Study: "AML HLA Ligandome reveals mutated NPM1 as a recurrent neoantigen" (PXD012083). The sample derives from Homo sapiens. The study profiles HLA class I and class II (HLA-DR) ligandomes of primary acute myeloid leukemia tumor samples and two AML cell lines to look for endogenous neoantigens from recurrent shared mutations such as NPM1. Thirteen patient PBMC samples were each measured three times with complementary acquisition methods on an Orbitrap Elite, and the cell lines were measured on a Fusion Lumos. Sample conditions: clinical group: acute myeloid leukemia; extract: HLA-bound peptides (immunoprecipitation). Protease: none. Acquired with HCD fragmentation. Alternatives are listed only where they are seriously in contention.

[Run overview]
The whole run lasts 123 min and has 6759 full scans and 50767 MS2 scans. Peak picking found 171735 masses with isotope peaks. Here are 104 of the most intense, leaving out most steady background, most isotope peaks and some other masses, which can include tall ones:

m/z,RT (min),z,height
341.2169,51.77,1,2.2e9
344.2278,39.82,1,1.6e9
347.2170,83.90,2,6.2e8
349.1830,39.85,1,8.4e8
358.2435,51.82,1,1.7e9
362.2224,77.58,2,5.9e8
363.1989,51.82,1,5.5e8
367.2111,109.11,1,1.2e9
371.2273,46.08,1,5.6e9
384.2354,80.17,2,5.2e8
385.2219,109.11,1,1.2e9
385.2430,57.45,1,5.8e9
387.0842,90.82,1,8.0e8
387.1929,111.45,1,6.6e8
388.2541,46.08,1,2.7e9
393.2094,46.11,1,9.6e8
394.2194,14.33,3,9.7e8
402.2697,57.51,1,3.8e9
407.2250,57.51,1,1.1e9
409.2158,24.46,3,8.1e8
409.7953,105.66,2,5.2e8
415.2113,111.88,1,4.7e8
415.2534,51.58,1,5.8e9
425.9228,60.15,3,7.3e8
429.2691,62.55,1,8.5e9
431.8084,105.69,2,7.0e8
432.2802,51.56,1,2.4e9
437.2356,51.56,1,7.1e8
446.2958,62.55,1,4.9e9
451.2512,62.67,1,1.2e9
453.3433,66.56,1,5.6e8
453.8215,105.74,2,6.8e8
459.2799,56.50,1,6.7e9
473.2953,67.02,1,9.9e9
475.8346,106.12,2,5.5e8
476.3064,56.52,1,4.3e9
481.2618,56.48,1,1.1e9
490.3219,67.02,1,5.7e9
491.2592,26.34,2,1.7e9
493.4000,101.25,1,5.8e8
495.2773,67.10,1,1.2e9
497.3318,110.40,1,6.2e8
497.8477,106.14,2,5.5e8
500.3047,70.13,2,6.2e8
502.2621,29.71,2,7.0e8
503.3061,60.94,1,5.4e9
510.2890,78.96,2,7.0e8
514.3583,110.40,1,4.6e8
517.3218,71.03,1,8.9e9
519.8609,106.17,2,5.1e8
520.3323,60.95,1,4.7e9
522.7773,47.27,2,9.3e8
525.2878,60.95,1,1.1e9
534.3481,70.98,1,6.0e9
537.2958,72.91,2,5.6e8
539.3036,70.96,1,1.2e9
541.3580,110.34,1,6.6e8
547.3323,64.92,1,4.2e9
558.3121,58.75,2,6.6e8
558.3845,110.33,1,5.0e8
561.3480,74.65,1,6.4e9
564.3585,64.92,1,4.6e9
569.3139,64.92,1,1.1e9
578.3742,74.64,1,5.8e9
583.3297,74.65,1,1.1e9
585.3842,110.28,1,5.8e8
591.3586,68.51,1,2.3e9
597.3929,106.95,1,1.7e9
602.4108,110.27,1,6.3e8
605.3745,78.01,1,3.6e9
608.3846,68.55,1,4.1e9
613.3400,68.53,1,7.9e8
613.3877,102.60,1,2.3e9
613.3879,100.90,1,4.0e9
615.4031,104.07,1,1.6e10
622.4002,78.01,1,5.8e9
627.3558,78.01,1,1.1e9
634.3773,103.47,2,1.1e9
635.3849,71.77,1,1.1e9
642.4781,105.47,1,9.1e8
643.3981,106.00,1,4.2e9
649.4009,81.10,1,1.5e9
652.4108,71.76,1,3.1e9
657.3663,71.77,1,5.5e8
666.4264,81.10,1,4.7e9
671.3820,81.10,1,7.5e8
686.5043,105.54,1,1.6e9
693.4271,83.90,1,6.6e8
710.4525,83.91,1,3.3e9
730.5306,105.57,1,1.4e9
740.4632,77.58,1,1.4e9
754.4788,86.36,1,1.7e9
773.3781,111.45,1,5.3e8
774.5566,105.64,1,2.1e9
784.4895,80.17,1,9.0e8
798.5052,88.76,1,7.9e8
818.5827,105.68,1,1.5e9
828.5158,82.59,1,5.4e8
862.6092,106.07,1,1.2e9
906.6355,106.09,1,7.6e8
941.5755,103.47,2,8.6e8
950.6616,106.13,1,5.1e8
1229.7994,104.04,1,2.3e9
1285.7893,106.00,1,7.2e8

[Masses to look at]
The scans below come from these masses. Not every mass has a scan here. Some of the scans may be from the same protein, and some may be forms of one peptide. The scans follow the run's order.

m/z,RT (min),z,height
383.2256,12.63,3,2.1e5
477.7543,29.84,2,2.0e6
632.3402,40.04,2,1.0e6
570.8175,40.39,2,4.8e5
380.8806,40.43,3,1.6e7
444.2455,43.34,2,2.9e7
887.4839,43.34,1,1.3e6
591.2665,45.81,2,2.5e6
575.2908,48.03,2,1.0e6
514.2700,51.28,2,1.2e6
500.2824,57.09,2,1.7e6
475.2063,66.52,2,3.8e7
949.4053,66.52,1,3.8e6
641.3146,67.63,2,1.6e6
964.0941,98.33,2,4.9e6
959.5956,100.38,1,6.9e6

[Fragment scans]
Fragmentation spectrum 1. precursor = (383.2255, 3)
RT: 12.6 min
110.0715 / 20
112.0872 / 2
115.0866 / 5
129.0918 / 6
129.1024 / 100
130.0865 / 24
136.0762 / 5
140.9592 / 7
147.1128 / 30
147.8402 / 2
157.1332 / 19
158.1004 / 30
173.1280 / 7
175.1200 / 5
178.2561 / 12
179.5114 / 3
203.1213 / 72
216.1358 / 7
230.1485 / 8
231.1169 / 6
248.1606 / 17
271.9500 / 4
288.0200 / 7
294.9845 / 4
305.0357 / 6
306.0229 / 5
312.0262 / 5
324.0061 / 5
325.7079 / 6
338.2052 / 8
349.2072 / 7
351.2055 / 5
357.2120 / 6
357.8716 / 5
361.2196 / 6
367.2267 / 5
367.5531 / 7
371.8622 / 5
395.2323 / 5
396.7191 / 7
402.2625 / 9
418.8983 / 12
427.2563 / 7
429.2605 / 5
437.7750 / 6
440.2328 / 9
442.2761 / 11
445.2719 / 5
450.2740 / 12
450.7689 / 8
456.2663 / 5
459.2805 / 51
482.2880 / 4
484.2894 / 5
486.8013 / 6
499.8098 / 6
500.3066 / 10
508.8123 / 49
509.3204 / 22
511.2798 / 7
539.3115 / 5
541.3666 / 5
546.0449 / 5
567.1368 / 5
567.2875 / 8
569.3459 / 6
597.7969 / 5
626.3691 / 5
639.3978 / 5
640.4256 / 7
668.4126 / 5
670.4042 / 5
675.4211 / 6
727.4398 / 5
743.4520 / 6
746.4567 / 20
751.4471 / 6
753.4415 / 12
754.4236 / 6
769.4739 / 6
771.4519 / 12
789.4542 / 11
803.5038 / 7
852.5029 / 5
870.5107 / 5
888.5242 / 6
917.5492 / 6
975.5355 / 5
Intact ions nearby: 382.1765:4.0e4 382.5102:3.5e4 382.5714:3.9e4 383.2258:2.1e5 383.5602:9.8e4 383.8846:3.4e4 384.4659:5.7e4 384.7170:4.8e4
Sequence: MVNGRKITTK (99%)
From: DnaJ homolog subfamily B member 6 (DNAJB6, O75190)
Explained peaks:
- immonium R-NH3, 112.0872
- y1-H2O, 129.1024
- y1-NH3, 130.0865
- y1, 147.1128
- a2, 203.1213
- y2-H2O, 230.1485
- b2, 231.1169
- y2, 248.1606
- y3, 349.2072
- y7++, 402.2625
- y4-NH3, 445.2719
- y8-H2O++, 450.2740
- y8-NH3++, 450.7689
- int. NGRK, 456.2663
- y8++, 459.2805
- y9-H2O++, 499.8098
- y9-NH3++, 500.3066
- y9++, 508.8123
- y7, 803.5038
- y8, 917.5492

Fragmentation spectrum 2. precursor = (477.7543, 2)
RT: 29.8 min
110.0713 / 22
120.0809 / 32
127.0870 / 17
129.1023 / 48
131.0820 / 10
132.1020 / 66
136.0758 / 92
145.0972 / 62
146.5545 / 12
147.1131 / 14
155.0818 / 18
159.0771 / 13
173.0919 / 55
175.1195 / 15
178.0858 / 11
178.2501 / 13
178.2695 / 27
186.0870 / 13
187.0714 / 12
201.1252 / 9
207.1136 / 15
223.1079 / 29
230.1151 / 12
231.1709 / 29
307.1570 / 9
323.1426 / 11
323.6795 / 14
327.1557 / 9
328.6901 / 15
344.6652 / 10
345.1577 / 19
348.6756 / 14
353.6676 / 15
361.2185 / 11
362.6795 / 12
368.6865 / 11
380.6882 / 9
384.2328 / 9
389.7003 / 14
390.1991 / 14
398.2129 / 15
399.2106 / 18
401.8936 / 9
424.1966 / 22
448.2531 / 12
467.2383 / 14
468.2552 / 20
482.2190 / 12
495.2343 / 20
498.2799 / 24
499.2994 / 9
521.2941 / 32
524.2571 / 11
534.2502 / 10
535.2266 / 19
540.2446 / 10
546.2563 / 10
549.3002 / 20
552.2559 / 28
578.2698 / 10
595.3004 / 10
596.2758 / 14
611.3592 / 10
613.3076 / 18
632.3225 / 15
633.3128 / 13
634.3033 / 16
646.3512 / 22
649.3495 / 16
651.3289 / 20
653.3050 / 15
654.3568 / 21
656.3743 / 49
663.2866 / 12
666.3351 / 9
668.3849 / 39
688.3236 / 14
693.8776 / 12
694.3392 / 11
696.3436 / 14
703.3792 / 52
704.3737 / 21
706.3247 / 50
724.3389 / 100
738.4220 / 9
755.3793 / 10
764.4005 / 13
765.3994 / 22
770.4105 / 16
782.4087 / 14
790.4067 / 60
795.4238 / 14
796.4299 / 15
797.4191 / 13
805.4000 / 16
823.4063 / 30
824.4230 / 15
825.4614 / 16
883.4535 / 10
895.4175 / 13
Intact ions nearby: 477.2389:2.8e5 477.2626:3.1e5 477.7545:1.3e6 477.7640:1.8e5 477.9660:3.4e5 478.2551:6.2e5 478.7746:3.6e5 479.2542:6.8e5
Sequence: ATQGHTQVL (99%)
From: Ribosome biogenesis protein BOP1 (BOP1, Q14137)
Explained peaks:
- immonium H, 110.0713
- y1, 132.1020
- a2, 145.0972
- b2-H2O, 155.0818
- b2, 173.0919
- y2, 231.1709
- b7-H2O++, 353.6676
- int. TQGH, 424.1966
- a5, 467.2383
- b5, 495.2343
- b6-H2O, 578.2698
- b6, 596.2758
- y6, 654.3568
- a7, 696.3436
- b7-H2O, 706.3247
- b7, 724.3389
- y7-H2O, 764.4005
- y7-NH3, 765.3994
- y7, 782.4087
- b8-H2O, 805.4000
- b8, 823.4063
- y8, 883.4535

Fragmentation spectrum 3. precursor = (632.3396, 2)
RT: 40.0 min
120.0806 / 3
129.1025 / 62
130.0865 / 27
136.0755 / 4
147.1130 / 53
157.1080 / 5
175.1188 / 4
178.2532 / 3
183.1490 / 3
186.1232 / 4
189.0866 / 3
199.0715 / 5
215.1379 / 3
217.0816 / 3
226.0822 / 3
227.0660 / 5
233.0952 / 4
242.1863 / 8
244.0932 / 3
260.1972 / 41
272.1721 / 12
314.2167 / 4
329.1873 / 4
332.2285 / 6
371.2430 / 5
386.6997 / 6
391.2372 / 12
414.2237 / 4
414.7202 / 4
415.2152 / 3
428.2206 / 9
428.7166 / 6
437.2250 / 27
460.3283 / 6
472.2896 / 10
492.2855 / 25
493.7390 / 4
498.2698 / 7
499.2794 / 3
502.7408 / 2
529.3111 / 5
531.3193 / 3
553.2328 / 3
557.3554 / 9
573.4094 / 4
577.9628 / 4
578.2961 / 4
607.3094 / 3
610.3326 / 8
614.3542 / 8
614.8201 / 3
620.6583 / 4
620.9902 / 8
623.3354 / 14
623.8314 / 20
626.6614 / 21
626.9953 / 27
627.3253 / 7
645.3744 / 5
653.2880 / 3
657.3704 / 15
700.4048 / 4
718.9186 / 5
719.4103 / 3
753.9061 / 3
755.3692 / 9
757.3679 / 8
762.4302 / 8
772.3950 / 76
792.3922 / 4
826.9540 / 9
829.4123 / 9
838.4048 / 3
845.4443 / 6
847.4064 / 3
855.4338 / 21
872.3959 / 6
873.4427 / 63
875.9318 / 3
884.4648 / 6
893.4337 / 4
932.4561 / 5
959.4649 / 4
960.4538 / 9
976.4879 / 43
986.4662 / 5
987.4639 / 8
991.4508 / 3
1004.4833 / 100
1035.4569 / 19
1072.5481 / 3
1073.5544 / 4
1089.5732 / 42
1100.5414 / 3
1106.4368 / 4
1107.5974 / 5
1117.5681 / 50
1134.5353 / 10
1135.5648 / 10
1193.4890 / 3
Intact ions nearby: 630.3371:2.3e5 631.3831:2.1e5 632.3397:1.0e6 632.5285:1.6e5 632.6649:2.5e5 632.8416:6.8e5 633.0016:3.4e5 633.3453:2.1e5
Sequence: RTLTGQDTMLK (99%)
From: BTB/POZ domain-containing adapter for CUL3-mediated RhoA degradation protein 1 (KCTD13, Q8WZ19)
Explained peaks:
- y1-H2O, 129.1025
- y1-NH3, 130.0865
- y1, 147.1130
- int. DT-CO, 189.0866
- int. DT-H2O, 199.0715
- int. TL, 215.1379
- int. DT, 217.0816
- int. TM, 233.0952
- y2-H2O, 242.1863
- int. QD, 244.0932
- y2, 260.1972
- b6++, 329.1873
- b3, 371.2430
- b7++, 386.6997
- y3, 391.2372
- b8-H2O++, 428.2206
- b8-NH3++, 428.7166
- b8++, 437.2250
- b4, 472.2896
- y4, 492.2855
- b9-H2O++, 493.7390
- b9++, 502.7408
- b5, 529.3111
- y5, 607.3094
- parent-H2O++, 623.3354
- parent-NH3++, 623.8314
- b6, 657.3704
- b7-NH3, 755.3692
- b7, 772.3950
- y7, 792.3922
- a8, 845.4443
- b8-H2O, 855.4338
- b8, 873.4427
- y8, 893.4337
- a9, 976.4879
- b9-H2O, 986.4662
- b9-NH3, 987.4639
- b9, 1004.4833
- a10, 1089.5732
- b10-NH3, 1100.5414
- b10, 1117.5681

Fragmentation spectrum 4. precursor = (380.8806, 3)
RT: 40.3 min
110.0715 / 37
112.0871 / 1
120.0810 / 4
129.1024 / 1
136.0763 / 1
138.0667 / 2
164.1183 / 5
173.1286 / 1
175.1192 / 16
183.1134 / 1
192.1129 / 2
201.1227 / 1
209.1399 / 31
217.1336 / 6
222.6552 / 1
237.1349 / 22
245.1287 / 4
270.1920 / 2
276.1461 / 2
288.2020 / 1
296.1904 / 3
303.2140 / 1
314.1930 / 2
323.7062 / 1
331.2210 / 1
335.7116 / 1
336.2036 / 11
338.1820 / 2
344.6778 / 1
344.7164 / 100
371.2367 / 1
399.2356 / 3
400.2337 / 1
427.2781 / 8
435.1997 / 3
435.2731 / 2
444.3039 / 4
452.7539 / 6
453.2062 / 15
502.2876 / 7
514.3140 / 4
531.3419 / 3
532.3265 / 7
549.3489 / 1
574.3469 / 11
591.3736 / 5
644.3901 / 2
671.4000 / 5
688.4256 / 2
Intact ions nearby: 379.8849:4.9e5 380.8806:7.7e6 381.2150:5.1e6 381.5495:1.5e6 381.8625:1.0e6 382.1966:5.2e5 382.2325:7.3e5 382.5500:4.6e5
Sequence: HVTDPFIRR (99%)
From: WD and tetratricopeptide repeats protein 1 (WDTC1, Q8N5D0)
Explained peaks:
- immonium H, 110.0715
- immonium R-NH3, 112.0871
- immonium F, 120.0810
- int. VT-CO, 173.1286
- y1, 175.1192
- int. VT-H2O, 183.1134
- int. VT, 201.1227
- a2, 209.1399
- int. PF-CO, 217.1336
- y3++, 222.6552
- b2, 237.1349
- int. PF, 245.1287
- int. IR, 270.1920
- y4++, 296.1904
- y2-NH3, 314.1930
- y2, 331.2210
- y5-NH3++, 336.2036
- b3, 338.1820
- y5++, 344.7164
- y3-NH3, 427.2781
- b4-H2O, 435.1997
- y3, 444.3039
- y7++, 452.7539
- b4, 453.2062
- y8++, 502.2876
- int. PFIR, 514.3140
- y4-NH3, 574.3469
- y4, 591.3736
- y5-NH3, 671.4000
- y5, 688.4256

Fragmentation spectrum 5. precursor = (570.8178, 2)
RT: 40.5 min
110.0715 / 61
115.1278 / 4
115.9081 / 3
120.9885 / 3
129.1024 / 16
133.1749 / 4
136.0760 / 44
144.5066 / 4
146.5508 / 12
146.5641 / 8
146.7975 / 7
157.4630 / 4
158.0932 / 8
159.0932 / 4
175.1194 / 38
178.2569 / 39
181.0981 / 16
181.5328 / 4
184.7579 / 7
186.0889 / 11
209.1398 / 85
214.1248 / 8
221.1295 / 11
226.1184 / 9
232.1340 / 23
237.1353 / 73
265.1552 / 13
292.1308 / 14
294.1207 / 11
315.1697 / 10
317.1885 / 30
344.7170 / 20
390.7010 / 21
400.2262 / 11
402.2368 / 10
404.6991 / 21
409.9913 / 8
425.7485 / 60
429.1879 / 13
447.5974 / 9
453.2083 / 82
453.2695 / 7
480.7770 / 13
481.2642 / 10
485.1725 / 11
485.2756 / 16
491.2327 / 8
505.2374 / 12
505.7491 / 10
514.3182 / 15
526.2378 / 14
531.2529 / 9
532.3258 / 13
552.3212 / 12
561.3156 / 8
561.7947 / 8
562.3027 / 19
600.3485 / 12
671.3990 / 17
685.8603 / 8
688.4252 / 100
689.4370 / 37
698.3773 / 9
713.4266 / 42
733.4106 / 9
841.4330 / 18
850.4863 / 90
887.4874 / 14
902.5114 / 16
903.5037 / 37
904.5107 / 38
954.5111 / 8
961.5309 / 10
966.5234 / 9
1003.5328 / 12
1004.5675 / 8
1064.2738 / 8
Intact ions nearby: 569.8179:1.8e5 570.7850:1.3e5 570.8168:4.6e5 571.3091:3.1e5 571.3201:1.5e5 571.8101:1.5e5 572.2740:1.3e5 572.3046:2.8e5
Same neutral mass as scan 4, in a different charge state and at about the same time. The peaks in common include scan 4's b2, b4, y1, y5 and y5++.
Sequence: HVTDPFIRR (95%)
From: WD and tetratricopeptide repeats protein 1 (WDTC1, Q8N5D0)
Explained peaks:
- immonium H, 110.0715
- y1-NH3, 158.0932
- y1, 175.1194
- a2, 209.1398
- b2, 237.1353
- y5++, 344.7170
- y6++, 402.2368
- b4, 453.2083
- int. PFIR, 514.3182
- parent-NH3++, 562.3027
- y5-NH3, 671.3990
- y5, 688.4252
- y7-NH3, 887.4874
- y7, 904.5107
- b8, 966.5234

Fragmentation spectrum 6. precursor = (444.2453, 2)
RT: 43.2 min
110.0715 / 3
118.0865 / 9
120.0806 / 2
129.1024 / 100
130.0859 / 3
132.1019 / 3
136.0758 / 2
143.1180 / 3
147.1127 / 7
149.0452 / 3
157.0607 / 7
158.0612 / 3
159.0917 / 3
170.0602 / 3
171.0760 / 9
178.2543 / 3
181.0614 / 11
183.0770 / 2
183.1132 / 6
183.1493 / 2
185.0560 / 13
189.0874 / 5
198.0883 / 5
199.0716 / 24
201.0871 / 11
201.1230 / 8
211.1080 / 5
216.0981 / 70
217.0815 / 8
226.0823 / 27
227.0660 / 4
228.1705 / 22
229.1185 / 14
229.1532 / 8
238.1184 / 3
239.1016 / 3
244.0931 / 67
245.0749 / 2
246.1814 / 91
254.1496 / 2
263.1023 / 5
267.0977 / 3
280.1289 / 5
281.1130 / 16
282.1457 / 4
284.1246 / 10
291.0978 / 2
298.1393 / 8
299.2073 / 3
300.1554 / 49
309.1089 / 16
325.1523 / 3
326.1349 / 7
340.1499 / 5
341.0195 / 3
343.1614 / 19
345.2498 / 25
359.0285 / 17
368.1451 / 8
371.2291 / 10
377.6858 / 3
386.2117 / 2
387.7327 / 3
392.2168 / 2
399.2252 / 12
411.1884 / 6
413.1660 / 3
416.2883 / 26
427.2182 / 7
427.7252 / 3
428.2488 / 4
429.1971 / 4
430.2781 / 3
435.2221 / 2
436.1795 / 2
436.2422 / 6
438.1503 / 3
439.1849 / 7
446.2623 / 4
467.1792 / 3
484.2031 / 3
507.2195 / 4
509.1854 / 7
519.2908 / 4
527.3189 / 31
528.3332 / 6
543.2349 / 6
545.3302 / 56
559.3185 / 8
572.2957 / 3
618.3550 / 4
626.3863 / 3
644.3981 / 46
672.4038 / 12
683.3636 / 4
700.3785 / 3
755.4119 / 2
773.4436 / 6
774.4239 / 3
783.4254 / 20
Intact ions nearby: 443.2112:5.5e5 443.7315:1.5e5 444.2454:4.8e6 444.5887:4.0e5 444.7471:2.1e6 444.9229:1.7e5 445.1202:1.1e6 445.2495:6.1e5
Sequence: NEVEAVKV (99%)
From: Protein disulfide-isomerase (P4HB, P07237)
Explained peaks:
- y1, 118.0865
- int. EA-H2O, 183.0770
- int. EA, 201.0871
- int. EV-CO, 201.1230
- int. EV-H2O, 211.1080
- a2, 216.0981
- b2-H2O, 226.0823
- b2-NH3, 227.0660
- y2-H2O, 228.1705
- int. EV, 229.1185
- y2-NH3, 229.1532
- b2, 244.0931
- y2, 246.1814
- int. VEA-H2O, 282.1457
- int. AVK, 299.2073
- int. VEA, 300.1554
- b3-H2O, 325.1523
- b3-NH3, 326.1349
- b3, 343.1614
- y3, 345.2498
- int. VEAV, 399.2252
- y4, 416.2883
- int. EAVK, 428.2488
- int. EVEA, 429.1971
- y5-H2O, 527.3189
- y5, 545.3302
- y6-H2O, 626.3863
- y6, 644.3981
- y7, 773.4436

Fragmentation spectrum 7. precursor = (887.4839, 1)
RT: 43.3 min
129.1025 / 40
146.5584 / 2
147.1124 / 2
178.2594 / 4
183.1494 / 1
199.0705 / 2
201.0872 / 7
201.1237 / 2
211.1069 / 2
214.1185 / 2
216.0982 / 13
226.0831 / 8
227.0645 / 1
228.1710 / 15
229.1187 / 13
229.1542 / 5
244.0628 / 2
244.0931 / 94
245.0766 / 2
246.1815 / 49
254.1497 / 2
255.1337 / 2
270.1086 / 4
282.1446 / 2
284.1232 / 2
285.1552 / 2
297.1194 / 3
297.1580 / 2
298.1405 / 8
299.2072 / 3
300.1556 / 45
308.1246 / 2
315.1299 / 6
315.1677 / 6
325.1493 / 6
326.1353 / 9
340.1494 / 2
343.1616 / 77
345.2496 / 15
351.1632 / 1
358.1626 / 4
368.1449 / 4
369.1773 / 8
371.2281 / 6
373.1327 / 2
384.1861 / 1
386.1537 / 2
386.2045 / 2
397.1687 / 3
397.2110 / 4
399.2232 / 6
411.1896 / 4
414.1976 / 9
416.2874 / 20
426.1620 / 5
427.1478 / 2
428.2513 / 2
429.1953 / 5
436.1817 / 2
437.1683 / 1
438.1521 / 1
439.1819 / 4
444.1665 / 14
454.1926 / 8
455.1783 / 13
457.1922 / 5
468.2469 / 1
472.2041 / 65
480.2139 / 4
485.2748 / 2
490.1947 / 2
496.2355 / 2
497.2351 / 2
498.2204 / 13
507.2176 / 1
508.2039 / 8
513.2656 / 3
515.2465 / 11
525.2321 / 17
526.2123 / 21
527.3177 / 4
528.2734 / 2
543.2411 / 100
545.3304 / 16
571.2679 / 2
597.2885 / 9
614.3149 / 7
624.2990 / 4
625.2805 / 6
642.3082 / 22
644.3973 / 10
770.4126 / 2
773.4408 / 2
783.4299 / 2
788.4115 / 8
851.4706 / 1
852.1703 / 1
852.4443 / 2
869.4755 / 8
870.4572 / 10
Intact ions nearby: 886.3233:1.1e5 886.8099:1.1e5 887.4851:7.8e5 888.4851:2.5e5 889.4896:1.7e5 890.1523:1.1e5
Same neutral mass as scan 6, at another charge and at about the same time. Shared peaks include that scan's b2, b3, y2, y3, y4, y5, y6 and y7.
Sequence: NEVEAVKV (99%)
From: Protein disulfide-isomerase (P4HB, P07237)
Explained peaks:
- int. EA, 201.0872
- int. EV-CO, 201.1237
- int. EV-H2O, 211.1069
- a2, 216.0982
- y2-H2O, 228.1710
- int. EV, 229.1187
- b2, 244.0931
- y2, 246.1815
- int. VEA-H2O, 282.1446
- int. AVK, 299.2072
- int. VEA, 300.1556
- a3, 315.1677
- int. EVE-H2O, 340.1494
- b3, 343.1616
- y3, 345.2496
- int. EVE, 358.1626
- int. VEAV, 399.2232
- y4, 416.2874
- int. EAVK, 428.2513
- int. EVEA, 429.1953
- b4-H2O, 454.1926
- b4-NH3, 455.1783
- b4, 472.2041
- a5, 515.2465
- b5-H2O, 525.2321
- b5-NH3, 526.2123
- y5-H2O, 527.3177
- b5, 543.2411
- y5, 545.3304
- a6, 614.3149
- b6-H2O, 624.2990
- b6-NH3, 625.2805
- b6, 642.3082
- y6, 644.3973
- y7, 773.4408
- parent-H2O, 869.4755
- parent-NH3, 870.4572

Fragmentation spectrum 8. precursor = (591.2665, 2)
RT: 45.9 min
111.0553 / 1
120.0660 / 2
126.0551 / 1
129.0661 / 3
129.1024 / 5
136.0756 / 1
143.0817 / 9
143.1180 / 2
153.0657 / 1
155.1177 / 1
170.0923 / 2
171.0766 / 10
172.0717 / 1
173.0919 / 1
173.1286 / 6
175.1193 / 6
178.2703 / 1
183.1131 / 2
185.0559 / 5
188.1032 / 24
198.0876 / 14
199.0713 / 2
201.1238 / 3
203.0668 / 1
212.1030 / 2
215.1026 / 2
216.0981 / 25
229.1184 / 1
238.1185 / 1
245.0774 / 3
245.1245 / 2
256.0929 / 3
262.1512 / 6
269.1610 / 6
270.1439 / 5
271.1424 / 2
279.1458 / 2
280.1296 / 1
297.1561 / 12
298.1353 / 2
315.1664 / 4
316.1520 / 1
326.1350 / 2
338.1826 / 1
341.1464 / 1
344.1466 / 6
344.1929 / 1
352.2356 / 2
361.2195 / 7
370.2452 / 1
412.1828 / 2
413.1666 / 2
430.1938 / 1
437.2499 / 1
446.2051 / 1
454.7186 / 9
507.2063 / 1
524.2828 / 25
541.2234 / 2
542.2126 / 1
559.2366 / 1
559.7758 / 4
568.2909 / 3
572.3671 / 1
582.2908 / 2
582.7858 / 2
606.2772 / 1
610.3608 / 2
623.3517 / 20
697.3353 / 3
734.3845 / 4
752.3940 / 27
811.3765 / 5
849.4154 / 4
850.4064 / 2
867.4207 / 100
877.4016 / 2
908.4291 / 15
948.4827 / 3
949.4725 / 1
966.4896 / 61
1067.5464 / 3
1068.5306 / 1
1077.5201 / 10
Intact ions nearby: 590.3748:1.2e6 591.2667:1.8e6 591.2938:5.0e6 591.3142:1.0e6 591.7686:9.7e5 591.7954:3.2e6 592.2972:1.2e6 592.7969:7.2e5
Sequence: DSAPNEMVYR (90%)
From: Kinesin-like protein KIF2A (KIF2A, O00139)
Explained peaks:
- immonium Y, 136.0756
- y1, 175.1193
- b2-H2O, 185.0559
- b2, 203.0668
- b3-H2O, 256.0929
- y2, 338.1826
- y3, 437.2499
- y7-NH3++, 446.2051
- y7++, 454.7186
- y4, 568.2909
- y5, 697.3353
- y6, 811.3765
- y7, 908.4291
Likely co-fragmented peptide: NTVDEVYVSR/2 at m/z 591.29, with b2 216.0981, y2 262.1512, b3 315.1664, y3 361.2195, b4 430.1938, y4 524.2828, b5 559.2366, y5 623.3517, y6 752.3940, y7 867.4207, y8 966.4896

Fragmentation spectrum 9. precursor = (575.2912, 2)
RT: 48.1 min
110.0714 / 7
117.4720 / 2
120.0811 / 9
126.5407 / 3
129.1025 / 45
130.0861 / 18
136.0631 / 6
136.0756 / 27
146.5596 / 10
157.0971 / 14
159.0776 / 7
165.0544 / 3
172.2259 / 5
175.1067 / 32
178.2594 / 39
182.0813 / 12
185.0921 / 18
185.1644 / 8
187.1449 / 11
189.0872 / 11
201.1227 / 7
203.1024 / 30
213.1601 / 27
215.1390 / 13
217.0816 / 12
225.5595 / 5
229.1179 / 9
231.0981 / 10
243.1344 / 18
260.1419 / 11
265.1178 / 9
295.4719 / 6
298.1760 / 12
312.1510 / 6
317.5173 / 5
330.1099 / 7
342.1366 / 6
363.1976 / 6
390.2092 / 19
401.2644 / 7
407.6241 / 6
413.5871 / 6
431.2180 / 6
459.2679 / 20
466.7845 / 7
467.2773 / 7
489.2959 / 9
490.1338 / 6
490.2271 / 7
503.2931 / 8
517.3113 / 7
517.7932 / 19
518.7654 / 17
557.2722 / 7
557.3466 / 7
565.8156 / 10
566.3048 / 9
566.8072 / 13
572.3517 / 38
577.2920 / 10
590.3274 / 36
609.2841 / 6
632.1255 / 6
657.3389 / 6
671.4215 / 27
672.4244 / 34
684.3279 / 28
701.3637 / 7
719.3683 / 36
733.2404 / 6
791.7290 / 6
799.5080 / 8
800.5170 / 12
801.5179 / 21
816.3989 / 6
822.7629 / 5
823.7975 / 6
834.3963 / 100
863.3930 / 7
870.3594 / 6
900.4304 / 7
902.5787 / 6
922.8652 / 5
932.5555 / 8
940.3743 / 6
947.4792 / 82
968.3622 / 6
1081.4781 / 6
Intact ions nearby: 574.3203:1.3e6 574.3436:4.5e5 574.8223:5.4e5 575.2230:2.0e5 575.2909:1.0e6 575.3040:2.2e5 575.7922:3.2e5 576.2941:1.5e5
Sequence: TTLDESLTNR (99%)
From: N-alpha-acetyltransferase 15, NatA auxiliary subunit (NAA15, Q9BXJ9)
Explained peaks:
- a2, 175.1067
- b2-H2O, 185.0921
- b2, 203.1024
- b3-H2O, 298.1760
- y3, 390.2092
- b4, 431.2180
- y4, 503.2931
- y5, 590.3274
- y6-H2O, 701.3637
- y6, 719.3683
- y7, 834.3963
- y8, 947.4792

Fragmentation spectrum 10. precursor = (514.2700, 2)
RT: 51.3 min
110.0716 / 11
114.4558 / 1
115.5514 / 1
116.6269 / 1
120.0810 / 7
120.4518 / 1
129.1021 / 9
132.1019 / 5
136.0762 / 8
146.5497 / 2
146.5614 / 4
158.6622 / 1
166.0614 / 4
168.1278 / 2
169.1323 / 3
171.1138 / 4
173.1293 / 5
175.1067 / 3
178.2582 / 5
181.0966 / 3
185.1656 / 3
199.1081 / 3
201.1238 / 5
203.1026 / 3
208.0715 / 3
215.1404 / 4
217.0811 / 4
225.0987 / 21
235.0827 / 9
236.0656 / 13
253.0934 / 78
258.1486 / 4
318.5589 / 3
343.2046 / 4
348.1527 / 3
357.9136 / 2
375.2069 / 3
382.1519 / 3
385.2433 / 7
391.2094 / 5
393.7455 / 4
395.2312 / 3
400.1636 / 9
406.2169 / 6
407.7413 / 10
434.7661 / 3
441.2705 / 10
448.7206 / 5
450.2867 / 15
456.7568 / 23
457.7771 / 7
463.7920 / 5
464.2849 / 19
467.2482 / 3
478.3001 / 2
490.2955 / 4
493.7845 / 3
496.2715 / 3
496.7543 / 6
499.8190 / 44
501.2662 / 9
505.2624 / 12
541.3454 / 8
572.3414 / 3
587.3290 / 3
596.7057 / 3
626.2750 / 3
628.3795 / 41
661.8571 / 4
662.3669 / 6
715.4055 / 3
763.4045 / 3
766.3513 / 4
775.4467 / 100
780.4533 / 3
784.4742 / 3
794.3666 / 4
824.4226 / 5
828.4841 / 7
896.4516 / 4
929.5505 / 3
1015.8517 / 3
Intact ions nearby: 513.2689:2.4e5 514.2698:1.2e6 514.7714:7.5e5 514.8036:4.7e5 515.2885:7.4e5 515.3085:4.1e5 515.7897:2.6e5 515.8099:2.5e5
Sequence: DHFSRPVGL (99%)
From: Differentially expressed in FDCP 8 homolog (DEF8, Q6ZN54)
Explained peaks:
- immonium H, 110.0716
- immonium F, 120.0810
- y1, 132.1019
- y2-H2O, 171.1138
- a2, 225.0987
- b2-H2O, 235.0827
- b2, 253.0934
- b3-H2O, 382.1519
- y4, 385.2433
- int. FSR, 391.2094
- b3, 400.1636
- b8++, 448.7206
- y8++, 456.7568
- parent-H2O++, 505.2624
- y5, 541.3454
- b5-NH3, 626.2750
- y6, 628.3795
- y7, 775.4467

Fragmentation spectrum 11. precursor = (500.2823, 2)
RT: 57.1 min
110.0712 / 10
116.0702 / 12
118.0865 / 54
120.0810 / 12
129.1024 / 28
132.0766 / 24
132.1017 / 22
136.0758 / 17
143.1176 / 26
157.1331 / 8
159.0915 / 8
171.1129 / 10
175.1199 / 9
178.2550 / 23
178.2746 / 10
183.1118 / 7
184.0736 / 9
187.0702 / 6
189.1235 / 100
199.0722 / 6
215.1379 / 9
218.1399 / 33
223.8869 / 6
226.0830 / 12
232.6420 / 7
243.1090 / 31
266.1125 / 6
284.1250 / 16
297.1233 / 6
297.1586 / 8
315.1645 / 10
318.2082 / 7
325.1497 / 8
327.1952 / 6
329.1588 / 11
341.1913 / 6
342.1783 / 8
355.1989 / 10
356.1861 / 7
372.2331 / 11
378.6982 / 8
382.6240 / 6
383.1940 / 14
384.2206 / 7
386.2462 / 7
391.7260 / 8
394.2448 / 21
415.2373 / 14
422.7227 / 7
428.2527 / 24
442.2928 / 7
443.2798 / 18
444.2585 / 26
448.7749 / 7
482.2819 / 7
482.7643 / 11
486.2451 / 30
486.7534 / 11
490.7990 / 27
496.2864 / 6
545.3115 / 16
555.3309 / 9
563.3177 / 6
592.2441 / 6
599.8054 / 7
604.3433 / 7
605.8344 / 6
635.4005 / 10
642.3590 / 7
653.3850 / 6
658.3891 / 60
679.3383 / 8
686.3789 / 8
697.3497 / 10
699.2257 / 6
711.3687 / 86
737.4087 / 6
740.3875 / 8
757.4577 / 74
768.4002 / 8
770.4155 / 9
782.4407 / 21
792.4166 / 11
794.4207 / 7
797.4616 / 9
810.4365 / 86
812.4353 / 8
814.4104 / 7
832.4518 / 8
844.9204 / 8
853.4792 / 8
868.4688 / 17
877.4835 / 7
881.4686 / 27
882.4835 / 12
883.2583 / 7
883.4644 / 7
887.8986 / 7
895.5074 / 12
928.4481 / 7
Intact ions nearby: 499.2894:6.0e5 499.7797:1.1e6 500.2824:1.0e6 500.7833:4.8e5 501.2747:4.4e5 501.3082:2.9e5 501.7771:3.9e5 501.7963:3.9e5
Sequence: NQVLREAGL (98%)
From: N-alpha-acetyltransferase 15, NatA auxiliary subunit (NAA15, Q9BXJ9)
Explained peaks:
- y1, 132.1017
- y2-H2O, 171.1129
- y2, 189.1235
- b2-NH3, 226.0830
- b2, 243.1090
- b3-NH3, 325.1497
- b3, 342.1783
- y6, 658.3891
- y7, 757.4577
- b7-NH3, 794.4207
- b8, 868.4688

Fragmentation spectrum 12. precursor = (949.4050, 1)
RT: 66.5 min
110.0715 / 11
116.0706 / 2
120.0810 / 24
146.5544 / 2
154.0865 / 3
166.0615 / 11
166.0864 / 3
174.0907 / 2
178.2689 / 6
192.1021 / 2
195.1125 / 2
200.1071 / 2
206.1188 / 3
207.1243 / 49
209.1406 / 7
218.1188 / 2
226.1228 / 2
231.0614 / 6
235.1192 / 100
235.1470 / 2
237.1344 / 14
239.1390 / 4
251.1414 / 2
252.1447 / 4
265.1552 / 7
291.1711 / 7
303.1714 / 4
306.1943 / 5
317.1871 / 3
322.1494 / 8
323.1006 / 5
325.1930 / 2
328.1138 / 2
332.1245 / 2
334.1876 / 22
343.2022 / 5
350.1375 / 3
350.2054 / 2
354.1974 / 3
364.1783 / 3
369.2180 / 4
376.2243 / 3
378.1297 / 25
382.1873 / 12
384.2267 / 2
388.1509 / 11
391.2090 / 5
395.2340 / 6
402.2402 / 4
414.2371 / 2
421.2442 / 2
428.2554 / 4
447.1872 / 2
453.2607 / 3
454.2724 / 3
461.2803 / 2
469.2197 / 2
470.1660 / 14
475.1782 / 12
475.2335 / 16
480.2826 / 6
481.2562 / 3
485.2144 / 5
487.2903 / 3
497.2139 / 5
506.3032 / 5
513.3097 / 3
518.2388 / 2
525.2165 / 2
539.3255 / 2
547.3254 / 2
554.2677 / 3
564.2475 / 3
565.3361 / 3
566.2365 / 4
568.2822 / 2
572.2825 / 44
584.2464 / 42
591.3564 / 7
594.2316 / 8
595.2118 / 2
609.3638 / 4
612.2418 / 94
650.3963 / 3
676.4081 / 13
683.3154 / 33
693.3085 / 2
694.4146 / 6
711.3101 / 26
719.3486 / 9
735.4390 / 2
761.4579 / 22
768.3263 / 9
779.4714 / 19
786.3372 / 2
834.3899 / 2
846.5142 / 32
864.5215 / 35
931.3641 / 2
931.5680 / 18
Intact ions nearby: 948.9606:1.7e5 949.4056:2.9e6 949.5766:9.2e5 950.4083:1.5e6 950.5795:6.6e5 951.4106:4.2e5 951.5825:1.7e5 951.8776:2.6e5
Sequence: DDFPHVGY (99%)
From: Ribosome biogenesis protein BOP1 (BOP1, Q14137)
Explained peaks:
- immonium H, 110.0715
- immonium F, 120.0810
- b2, 231.0614
- int. PHV, 334.1876
- a3, 350.1375
- b3, 378.1297
- int. FPH, 382.1873
- int. PHVG, 391.2090
- a4, 447.1872
- b4, 475.1782
- y4, 475.2335
- int. FPHV, 481.2562
- int. DFPH, 497.2139
- y5, 572.2825
- a5, 584.2464
- b5-H2O, 594.2316
- b5, 612.2418
- a6, 683.3154
- b6-H2O, 693.3085
- b6, 711.3101
- y6, 719.3486
- b7, 768.3263
- y7, 834.3899

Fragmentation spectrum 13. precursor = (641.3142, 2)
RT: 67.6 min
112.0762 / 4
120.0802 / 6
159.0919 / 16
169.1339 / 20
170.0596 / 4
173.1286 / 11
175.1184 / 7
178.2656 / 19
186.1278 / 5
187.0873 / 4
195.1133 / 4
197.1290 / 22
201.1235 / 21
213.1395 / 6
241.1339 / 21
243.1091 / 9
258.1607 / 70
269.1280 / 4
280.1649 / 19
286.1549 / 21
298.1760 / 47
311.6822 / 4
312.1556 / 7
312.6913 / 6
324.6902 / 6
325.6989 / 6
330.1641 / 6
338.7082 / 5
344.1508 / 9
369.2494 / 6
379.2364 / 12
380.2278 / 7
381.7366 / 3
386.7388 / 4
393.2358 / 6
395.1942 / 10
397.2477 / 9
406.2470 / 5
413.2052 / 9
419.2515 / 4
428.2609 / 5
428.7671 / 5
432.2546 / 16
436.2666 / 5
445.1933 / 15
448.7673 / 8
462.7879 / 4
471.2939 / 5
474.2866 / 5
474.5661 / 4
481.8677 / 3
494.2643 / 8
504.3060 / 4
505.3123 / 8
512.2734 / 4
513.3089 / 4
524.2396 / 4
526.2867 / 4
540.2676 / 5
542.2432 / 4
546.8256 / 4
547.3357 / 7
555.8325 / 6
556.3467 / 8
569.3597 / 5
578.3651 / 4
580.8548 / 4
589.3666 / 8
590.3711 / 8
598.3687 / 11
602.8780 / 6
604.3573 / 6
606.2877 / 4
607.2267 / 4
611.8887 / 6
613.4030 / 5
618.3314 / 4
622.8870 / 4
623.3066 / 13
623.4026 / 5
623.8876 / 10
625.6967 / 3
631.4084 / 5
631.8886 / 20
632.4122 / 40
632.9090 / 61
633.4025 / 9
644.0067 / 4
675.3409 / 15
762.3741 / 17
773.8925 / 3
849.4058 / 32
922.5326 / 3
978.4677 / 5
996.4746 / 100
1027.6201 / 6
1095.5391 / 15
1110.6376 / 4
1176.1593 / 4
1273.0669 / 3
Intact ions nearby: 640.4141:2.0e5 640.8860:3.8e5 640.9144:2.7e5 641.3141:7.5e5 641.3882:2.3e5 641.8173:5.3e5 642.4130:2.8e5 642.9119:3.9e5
Sequence: WVFSSGADGTVR (99%)
From: Ribosome biogenesis protein BOP1 (BOP1, Q14137)
Explained peaks:
- immonium F, 120.0802
- immonium W, 159.0919
- y1, 175.1184
- a2, 258.1607
- b2, 286.1549
- y4, 432.2546
- y7, 675.3409
- y8, 762.3741
- y9, 849.4058
- y10-H2O, 978.4677
- y10, 996.4746
- y11, 1095.5391

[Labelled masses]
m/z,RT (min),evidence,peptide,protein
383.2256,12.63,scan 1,MVNGRKITTK,DNAJB6
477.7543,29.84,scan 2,ATQGHTQVL,BOP1
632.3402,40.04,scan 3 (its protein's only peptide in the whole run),RTLTGQDTMLK,KCTD13 (rests on one peptide)
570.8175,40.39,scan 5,HVTDPFIRR,WDTC1
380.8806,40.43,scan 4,HVTDPFIRR,WDTC1
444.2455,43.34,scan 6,NEVEAVKV,P4HB
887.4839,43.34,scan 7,NEVEAVKV,P4HB
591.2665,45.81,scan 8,DSAPNEMVYR,KIF2A
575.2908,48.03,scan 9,TTLDESLTNR,NAA15
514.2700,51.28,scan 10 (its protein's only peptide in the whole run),DHFSRPVGL,DEF8 (rests on one peptide)
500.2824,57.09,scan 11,NQVLREAGL,NAA15
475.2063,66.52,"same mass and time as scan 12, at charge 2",DDFPHVGY,BOP1
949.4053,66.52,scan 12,DDFPHVGY,BOP1
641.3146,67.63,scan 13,WVFSSGADGTVR,BOP1
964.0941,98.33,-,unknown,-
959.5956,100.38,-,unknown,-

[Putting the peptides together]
- Scans 2, 12 and 13: 3 peptides of Ribosome biogenesis protein BOP1 (BOP1, Q14137). These scans cover residues 145-152, 554-562 and 732-743 of its 746 residues.
- Scans 9 and 11: 2 peptides of N-alpha-acetyltransferase 15, NatA auxiliary subunit (NAA15, Q9BXJ9). These scans cover residues 197-205 and 788-797 of its 866 residues.